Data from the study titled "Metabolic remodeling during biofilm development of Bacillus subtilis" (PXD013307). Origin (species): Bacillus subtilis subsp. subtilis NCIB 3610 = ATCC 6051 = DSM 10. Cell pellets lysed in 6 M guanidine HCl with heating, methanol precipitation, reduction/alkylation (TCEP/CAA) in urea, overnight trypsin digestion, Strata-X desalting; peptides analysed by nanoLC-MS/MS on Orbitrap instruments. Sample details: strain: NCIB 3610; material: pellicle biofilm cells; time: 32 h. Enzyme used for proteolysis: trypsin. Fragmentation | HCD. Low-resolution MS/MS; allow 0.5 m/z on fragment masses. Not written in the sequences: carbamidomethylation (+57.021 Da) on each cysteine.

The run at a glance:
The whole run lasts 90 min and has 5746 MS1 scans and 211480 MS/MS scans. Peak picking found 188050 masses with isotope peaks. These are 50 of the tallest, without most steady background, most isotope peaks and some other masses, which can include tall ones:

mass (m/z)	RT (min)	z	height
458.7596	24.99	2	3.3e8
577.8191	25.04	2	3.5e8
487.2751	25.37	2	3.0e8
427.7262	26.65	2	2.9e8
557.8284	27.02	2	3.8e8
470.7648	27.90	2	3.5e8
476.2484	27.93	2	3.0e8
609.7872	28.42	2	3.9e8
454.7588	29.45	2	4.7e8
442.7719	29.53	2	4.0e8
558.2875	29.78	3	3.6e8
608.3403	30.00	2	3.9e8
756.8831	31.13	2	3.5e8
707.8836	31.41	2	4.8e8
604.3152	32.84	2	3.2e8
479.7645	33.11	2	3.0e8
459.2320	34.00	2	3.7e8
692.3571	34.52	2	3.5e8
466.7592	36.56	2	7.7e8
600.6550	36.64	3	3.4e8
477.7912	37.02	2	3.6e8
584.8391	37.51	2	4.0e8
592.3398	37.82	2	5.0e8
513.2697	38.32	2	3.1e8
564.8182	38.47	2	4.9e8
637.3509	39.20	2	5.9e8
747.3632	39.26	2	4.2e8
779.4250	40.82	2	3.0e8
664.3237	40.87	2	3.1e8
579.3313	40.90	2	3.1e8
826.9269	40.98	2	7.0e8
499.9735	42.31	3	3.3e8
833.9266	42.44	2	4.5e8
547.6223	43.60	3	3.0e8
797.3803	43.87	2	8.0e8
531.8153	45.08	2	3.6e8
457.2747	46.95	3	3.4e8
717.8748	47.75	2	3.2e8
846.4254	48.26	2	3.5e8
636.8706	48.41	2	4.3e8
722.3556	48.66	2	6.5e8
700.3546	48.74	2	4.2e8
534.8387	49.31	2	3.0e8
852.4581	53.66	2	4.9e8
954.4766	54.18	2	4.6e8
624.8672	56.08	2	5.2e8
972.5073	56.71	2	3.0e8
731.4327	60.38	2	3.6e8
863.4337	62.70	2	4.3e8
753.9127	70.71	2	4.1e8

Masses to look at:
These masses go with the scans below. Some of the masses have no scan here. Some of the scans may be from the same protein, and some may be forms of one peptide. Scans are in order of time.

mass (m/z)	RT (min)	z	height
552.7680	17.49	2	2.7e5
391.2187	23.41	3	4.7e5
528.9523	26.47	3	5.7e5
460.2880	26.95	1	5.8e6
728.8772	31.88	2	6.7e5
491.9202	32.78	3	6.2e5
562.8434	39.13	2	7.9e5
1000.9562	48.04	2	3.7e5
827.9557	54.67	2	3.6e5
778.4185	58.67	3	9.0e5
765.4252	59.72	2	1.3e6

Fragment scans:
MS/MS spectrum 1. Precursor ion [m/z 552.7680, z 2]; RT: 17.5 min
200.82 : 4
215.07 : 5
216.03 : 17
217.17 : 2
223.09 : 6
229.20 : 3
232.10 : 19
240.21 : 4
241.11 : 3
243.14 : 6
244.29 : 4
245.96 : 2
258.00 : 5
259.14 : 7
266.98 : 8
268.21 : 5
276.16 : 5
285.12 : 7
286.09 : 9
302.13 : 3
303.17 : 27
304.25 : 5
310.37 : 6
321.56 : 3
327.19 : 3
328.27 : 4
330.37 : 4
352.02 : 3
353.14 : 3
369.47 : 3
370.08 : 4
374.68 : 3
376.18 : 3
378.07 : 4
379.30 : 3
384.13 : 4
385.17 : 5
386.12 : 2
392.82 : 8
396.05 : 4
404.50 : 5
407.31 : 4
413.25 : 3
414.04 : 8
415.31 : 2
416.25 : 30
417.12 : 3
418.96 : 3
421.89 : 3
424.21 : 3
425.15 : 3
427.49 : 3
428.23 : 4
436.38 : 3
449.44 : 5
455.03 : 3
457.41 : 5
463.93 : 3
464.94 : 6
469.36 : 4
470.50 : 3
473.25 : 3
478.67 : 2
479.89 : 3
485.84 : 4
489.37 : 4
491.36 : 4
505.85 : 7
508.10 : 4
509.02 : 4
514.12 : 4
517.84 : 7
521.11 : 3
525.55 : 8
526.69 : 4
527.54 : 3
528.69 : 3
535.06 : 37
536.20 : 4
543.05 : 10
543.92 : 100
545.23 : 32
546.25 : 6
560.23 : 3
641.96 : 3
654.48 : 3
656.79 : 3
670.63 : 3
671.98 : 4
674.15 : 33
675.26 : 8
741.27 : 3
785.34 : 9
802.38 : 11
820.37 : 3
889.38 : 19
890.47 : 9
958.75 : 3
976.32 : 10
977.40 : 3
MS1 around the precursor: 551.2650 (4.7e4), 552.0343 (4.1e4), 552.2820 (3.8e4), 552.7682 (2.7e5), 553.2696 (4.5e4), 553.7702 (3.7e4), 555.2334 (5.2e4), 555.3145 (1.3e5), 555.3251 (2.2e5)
Sequences that fit:
#1 QSSQEELAGR 99%
Protein: 2-methylisocitrate lyase (mmgF, P54528)
Fragment ions: 215.07 is y2-NH3 | 216.03 is b2 | 232.10 is y2 | 286.09 is b3-NH3 or y3-NH3 | 303.17 is y3 or b3 | 414.04 is b4-NH3 | 416.25 is y4 | 417.12 is y4 13C | 543.92 is prec-H2O++ | 545.23 is y5 | 546.25 is y5 13C | 560.23 is b5 | 674.15 is y6 | 675.26 is y6 13C | 785.34 is b7-NH3 or y7-NH3 | 802.38 is y7 | 889.38 is y8 | 890.47 is y8 13C | 976.32 is y9 | 977.40 is y9 13C

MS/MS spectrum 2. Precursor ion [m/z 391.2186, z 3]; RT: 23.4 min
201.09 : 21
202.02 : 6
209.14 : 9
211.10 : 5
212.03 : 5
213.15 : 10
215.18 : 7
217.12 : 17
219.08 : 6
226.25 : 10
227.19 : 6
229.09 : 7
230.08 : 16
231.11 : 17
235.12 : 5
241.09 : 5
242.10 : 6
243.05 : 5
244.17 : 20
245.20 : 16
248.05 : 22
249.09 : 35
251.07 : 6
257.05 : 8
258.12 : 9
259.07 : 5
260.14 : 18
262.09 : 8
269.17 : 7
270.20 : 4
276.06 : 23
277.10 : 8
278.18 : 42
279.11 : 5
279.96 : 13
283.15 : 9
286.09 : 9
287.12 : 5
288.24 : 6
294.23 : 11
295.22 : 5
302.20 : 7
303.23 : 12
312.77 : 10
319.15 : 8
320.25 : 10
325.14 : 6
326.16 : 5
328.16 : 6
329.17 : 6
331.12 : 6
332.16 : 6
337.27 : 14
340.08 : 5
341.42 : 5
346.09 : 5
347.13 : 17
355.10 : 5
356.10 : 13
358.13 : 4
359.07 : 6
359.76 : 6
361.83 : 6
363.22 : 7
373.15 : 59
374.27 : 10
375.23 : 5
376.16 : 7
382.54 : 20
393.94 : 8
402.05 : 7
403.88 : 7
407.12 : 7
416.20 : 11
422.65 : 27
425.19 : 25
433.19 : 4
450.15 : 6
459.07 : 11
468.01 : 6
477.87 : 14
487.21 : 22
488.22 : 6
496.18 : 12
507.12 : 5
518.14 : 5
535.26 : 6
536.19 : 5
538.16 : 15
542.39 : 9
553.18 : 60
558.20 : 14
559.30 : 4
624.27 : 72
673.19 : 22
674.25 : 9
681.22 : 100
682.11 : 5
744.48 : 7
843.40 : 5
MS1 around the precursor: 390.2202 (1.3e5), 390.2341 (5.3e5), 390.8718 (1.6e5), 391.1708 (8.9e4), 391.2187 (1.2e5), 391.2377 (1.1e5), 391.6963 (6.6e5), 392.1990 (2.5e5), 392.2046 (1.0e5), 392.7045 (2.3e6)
Sequences that fit:
#1 AQEGLDAAIKR 90%
Protein: 2-methylisocitrate lyase (mmgF, P54528)
Fragment ions: 244.17 is y4++ | 286.09 is y2-NH3 | 303.23 is y2 | 337.27 is y6++ | 393.94 is y7++ | 416.20 is y3 | 487.21 is y4 | 488.22 is y4 13C | 558.20 is y5 | 559.30 is y5 13C | 673.19 is y6 | 674.25 is y6 13C | 843.40 is y8

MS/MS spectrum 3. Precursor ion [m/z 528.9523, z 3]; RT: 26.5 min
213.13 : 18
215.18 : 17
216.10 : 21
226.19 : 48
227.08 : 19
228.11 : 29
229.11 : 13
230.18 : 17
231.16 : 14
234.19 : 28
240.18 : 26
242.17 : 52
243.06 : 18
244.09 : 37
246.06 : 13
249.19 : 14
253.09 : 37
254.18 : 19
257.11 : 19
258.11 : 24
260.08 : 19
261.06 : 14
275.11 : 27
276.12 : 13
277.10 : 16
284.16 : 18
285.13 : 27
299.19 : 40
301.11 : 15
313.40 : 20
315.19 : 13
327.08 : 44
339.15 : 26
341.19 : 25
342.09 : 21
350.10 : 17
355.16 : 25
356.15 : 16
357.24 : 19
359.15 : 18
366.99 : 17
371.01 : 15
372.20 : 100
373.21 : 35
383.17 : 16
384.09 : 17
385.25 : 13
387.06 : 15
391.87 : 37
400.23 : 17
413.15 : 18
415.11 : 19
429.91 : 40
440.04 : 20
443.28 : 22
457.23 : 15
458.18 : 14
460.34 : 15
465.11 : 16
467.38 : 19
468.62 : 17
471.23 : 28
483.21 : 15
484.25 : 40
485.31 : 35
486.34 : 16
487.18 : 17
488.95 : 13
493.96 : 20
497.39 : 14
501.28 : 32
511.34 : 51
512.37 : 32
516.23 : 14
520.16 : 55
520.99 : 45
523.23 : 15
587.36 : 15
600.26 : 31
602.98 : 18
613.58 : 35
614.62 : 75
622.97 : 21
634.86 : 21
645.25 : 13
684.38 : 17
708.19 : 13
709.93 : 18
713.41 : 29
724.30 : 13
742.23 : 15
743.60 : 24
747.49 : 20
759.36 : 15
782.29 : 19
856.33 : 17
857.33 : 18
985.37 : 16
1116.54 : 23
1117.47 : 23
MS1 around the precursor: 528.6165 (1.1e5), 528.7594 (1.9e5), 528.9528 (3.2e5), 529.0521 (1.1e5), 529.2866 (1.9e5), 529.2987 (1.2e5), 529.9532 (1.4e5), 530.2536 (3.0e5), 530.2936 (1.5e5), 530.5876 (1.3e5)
Sequences that fit:
#1 VAAVQMEDQQLPKK 99%
Protein: 2-methylisocitrate lyase (mmgF, P54528)
Fragment ions: 242.17 is b3 | 258.11 is y2-NH3 | 275.11 is y2 | 341.19 is b4 | 355.16 is y3-NH3 | 372.20 is y3 | 373.21 is y3 13C | 485.31 is y4 | 600.26 is b6 | 622.97 is y10++ | 743.60 is y13++ | 1116.54 is y9

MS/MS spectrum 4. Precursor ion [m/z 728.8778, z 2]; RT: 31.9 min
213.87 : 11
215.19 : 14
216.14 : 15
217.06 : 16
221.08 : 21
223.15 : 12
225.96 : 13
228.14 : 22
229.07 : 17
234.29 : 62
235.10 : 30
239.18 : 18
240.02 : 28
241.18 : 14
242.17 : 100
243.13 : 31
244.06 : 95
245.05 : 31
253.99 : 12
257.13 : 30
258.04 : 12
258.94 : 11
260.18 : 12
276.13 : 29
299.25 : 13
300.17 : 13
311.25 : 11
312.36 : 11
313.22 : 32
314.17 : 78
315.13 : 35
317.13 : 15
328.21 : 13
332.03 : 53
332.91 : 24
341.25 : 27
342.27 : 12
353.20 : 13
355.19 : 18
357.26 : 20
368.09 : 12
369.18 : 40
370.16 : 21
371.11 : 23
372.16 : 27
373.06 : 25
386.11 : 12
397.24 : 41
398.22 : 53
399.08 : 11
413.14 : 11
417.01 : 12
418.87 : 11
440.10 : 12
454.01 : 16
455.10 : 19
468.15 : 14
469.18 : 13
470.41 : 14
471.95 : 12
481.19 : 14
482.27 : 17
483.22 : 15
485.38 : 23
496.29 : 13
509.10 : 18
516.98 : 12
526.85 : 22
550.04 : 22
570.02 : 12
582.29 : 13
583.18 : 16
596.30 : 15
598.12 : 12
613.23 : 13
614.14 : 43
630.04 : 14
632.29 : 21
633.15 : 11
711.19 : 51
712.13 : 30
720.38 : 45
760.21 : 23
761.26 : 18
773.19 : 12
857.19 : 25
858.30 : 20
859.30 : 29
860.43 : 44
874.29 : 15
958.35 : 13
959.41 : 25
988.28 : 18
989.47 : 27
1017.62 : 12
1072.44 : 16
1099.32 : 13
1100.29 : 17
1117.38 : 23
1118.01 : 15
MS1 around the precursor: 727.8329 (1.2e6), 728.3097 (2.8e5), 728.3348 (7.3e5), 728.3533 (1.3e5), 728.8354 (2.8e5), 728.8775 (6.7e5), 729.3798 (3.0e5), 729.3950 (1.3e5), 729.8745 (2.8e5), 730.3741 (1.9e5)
Relative to scan 3, the neutral mass is about 128.09 Da lighter. Shared peaks include that scan's b3 and b4. Shifted by that mass: that scan's y3 to 244.06 (y2 here), y4 to 357.26 (y3 here).
Sequences that fit:
#1 VAAVQMEDQQLPK 95%
Protein: 2-methylisocitrate lyase (mmgF, P54528)
Fragment ions: 242.17 is b3 | 244.06 is y2 | 313.22 is a4 | 341.25 is b4 | 357.26 is y3 | 485.38 is y4 | 582.29 is b6-H2O | 613.23 is y5

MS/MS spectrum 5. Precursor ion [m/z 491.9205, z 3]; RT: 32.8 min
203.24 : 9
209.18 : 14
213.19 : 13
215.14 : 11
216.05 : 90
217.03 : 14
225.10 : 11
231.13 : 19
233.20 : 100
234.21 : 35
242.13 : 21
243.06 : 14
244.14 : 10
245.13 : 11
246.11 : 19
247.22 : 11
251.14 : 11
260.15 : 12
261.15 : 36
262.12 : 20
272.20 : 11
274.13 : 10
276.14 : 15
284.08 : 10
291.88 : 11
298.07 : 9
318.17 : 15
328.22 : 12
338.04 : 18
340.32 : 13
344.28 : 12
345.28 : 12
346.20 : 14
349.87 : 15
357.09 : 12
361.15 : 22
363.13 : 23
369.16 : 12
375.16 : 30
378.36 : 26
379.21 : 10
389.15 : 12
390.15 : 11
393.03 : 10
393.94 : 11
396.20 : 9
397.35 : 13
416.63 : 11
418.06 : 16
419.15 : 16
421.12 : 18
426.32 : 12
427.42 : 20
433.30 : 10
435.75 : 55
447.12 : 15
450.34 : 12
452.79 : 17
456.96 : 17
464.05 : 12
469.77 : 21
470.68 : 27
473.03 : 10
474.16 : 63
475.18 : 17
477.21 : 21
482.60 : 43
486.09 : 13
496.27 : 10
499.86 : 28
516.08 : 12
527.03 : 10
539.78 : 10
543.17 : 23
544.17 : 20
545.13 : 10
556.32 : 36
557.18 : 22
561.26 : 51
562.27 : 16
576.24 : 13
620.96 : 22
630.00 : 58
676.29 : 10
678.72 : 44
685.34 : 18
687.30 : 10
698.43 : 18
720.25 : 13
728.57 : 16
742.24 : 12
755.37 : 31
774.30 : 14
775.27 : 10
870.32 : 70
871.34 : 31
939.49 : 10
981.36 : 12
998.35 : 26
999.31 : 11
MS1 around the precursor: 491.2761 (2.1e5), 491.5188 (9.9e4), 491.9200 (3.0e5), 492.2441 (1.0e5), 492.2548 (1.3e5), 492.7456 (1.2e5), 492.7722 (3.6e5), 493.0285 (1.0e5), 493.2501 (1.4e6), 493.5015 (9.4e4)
Sequences that fit: none found

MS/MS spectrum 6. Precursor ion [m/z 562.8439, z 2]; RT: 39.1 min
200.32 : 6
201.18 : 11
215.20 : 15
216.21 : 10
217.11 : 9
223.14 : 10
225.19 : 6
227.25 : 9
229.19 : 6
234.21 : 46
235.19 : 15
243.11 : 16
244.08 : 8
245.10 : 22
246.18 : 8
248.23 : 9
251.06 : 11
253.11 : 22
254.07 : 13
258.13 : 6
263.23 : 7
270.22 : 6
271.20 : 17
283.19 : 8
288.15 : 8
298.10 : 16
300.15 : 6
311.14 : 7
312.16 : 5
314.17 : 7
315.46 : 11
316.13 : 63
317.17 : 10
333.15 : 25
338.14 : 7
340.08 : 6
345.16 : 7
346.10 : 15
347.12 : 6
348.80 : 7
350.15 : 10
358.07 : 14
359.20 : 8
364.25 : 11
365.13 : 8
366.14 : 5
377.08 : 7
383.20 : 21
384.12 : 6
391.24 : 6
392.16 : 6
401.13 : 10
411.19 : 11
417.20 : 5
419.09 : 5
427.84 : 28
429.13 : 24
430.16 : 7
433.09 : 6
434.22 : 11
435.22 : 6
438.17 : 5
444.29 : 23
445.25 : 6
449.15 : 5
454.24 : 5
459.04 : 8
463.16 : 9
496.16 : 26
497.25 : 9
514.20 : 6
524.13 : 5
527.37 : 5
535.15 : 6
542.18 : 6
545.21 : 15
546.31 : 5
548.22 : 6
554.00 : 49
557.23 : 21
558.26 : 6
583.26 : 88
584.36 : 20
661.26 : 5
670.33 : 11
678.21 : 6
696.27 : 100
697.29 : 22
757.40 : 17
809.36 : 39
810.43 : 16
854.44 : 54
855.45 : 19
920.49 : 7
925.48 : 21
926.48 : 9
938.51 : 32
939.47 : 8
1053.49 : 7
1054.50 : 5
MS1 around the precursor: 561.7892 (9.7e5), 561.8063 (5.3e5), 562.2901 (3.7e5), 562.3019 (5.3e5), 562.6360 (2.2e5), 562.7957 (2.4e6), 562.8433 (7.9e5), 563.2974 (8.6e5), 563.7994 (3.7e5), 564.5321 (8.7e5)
Sequences that fit:
#1 QAAPSLIVVAR 99%
Protein: 2-methylisocitrate lyase (mmgF, P54528)
Fragment ions: 243.11 is a3 | 253.11 is b3-H2O | 271.20 is b3 | 340.08 is a4 | 345.16 is y3 | 350.15 is b4-H2O | 427.84 is y8++ | 438.17 is b5-NH3 | 444.29 is y4 | 445.25 is y4 13C | 463.16 is y9++ | 554.00 is prec-H2O++ | 557.23 is y5 | 558.26 is y5 13C | 670.33 is y6 | 757.40 is y7 | 854.44 is y8 | 855.45 is y8 13C | 925.48 is y9 | 926.48 is y9 13C

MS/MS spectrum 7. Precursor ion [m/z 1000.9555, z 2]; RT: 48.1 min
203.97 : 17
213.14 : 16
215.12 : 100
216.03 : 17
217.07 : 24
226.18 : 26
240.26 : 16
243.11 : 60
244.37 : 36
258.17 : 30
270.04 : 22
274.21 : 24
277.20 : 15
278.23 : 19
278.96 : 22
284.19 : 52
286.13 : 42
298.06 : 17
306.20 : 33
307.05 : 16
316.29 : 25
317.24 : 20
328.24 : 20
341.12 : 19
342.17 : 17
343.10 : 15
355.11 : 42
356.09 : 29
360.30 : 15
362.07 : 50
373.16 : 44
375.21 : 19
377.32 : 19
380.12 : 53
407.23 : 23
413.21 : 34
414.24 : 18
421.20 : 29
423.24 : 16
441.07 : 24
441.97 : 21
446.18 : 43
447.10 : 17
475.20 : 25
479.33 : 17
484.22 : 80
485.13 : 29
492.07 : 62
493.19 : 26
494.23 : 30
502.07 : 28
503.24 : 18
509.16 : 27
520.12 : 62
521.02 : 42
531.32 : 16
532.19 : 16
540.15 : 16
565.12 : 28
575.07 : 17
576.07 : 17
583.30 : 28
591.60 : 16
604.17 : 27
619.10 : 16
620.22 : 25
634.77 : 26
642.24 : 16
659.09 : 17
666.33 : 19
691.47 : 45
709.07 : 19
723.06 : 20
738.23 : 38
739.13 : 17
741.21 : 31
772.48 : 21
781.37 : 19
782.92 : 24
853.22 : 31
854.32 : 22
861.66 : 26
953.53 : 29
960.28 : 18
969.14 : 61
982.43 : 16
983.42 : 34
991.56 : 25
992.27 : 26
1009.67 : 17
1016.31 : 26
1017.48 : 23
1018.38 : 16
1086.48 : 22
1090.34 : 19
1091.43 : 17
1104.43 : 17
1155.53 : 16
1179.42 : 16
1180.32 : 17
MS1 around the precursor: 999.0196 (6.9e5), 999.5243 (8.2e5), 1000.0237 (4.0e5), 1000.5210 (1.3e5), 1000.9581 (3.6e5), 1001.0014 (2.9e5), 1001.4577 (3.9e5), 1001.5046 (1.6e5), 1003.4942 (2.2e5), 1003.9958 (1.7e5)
Sequences that fit:
#1 ELYDTISYYDYEALDK 99%
Protein: 2-methylisocitrate lyase (mmgF, P54528)
Fragment ions: 215.12 is a2 | 243.11 is b2 | 375.21 is y3 | 446.18 is y4 | 447.10 is y4 13C | 575.07 is y5 | 604.17 is b5-H2O | 738.23 is y6 | 739.13 is y6 13C | 741.21 is y12++ | 853.22 is y7 | 854.32 is y7 13C | 1016.31 is y8 | 1179.42 is y9

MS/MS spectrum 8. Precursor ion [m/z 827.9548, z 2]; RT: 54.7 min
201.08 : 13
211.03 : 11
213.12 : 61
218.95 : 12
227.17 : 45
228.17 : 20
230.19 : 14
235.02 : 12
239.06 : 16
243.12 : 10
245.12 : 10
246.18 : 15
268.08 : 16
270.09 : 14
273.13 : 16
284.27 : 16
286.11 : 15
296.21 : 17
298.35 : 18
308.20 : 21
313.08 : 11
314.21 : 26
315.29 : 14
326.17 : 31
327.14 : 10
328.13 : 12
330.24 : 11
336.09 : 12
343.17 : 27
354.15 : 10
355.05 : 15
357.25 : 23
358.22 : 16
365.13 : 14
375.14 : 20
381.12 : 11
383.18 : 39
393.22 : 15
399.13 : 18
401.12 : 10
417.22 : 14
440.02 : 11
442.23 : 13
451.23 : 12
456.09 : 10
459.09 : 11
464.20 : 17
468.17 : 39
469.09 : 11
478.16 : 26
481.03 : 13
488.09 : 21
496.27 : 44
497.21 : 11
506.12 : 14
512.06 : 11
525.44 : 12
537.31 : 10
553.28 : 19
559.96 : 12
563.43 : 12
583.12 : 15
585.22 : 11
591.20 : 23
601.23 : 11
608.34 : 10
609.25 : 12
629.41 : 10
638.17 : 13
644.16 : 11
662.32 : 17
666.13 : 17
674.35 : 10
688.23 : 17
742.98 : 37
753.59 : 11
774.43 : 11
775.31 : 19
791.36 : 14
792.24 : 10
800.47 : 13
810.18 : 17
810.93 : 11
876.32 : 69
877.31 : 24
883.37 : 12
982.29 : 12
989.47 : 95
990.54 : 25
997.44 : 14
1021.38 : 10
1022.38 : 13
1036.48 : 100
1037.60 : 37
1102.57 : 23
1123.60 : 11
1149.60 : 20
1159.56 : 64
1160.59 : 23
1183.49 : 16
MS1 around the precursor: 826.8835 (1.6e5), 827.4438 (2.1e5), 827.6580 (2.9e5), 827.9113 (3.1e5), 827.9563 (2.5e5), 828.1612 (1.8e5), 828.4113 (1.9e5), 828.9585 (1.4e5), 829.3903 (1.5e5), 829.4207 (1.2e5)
Sequences that fit:
#1 GLPDLGIITSAEIAER 99%
Protein: 2-methylisocitrate lyase (mmgF, P54528)
Fragment ions: 268.08 is b3 | 286.11 is y2-H2O | 365.13 is b4-H2O | 375.14 is y3 | 383.18 is b4 | 478.16 is b5-H2O | 488.09 is y4 | 496.27 is b5 | 497.21 is b5 13C | 553.28 is b6 | 688.23 is y6 | 742.98 is y14++ | 775.31 is y7 | 876.32 is y8 | 877.31 is y8 13C | 989.47 is y9 | 990.54 is y9 13C | 1102.57 is y10 | 1149.60 is b12-H2O | 1159.56 is y11 | 1160.59 is y11 13C

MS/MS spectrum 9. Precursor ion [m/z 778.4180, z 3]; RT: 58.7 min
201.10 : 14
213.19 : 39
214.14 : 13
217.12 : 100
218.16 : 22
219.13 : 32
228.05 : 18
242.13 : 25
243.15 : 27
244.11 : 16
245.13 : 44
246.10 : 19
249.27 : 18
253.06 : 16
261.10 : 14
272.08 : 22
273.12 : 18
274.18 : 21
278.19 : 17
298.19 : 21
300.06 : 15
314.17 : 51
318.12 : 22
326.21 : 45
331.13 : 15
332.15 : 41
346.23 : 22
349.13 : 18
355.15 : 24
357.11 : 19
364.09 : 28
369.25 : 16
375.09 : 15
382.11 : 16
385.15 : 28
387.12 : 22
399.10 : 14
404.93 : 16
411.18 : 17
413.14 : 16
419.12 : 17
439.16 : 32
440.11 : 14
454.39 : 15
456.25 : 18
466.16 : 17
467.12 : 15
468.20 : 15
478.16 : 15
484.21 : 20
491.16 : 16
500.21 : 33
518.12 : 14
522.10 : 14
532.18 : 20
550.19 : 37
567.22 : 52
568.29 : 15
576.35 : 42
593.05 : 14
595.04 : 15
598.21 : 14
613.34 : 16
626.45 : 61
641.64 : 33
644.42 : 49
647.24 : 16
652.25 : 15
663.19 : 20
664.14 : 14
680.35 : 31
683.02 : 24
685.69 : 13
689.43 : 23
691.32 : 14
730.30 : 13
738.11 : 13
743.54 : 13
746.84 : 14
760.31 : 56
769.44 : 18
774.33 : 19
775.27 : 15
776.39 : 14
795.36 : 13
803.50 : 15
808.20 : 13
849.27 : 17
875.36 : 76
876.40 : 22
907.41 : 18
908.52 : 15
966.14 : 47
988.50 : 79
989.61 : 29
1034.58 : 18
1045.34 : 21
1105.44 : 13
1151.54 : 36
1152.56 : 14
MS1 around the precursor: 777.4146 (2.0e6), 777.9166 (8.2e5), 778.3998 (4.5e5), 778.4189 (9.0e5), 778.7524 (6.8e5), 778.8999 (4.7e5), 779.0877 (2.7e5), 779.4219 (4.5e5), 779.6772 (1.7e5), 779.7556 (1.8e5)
Sequences that fit:
#1 LMSAPDILQIPGAHDGMAALLAK 99%
Protein: 2-methylisocitrate lyase (mmgF, P54528)
Fragment ions: 217.12 is a2 | 245.13 is b2 | 314.17 is b3-H2O or y3-NH3 | 331.13 is y3 | 332.15 is b3 | 385.15 is b4-H2O | 500.21 is b5 | 626.45 is y13++ | 644.42 is y19+++ | 683.02 is y14++ | 746.84 is y15++ | 774.33 is y8 | 803.50 is y16++ | 966.14 is y19++ | 1045.34 is y21++

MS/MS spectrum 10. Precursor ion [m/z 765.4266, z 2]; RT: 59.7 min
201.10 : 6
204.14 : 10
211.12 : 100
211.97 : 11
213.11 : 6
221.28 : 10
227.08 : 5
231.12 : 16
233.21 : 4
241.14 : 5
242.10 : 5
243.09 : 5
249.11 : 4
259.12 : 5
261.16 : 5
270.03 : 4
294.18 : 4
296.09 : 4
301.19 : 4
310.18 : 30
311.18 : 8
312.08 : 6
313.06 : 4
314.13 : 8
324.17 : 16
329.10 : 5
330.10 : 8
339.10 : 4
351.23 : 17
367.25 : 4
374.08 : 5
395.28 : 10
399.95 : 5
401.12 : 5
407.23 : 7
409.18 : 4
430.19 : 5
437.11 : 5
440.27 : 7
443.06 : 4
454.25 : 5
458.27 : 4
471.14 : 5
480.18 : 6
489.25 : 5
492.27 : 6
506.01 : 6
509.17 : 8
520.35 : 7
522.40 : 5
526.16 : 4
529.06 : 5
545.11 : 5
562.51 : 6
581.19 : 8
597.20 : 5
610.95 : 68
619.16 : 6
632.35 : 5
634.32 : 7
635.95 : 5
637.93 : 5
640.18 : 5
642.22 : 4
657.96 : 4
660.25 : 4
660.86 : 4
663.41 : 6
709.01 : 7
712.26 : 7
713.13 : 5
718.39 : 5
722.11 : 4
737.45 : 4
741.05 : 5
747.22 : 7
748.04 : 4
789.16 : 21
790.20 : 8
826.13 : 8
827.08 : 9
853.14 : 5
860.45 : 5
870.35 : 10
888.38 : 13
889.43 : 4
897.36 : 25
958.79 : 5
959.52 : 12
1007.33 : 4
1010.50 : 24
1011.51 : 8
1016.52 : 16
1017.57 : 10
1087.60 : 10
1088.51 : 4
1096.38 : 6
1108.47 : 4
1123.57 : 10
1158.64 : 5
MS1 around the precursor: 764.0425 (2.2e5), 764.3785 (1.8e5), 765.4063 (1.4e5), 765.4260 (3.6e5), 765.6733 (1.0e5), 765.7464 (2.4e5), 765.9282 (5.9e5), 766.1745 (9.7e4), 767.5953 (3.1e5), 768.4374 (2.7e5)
Sequences that fit:
#1 IPVPLLANMTEFGK 99%
Protein: 2-methylisocitrate lyase (mmgF, P54528)
Fragment ions: 204.14 is y2 | 211.12 is b2 | 310.18 is b3 | 351.23 is y3 | 407.23 is b4 | 480.18 is y4 | 520.35 is b5 | 581.19 is y5 | 610.95 is y11++ | 712.26 is y6 | 897.36 is y8 | 1010.50 is y9 | 1011.51 is y9 13C | 1123.57 is y10

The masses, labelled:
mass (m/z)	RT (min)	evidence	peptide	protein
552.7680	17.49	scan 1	QSSQEELAGR	mmgF
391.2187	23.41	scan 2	AQEGLDAAIKR	mmgF
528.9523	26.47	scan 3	VAAVQMEDQQLPKK	mmgF
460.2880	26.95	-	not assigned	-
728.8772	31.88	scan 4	VAAVQMEDQQLPK	mmgF
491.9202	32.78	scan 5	not assigned	-
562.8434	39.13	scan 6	QAAPSLIVVAR	mmgF
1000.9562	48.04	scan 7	ELYDTISYYDYEALDK	mmgF
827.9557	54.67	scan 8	GLPDLGIITSAEIAER	mmgF
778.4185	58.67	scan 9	LMSAPDILQIPGAHDGMAALLAK	mmgF
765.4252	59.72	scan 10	IPVPLLANMTEFGK	mmgF

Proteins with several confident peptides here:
- Scans 1, 2, 3, 4, 6, 7, 8, 9 and 10: 9 peptides of 2-methylisocitrate lyase (mmgF, P54528). These scans cover residues 8-17, 21-43, 62-77, 115-128, 152-162, 167-177, 207-220 and 276-291 of its 301 residues.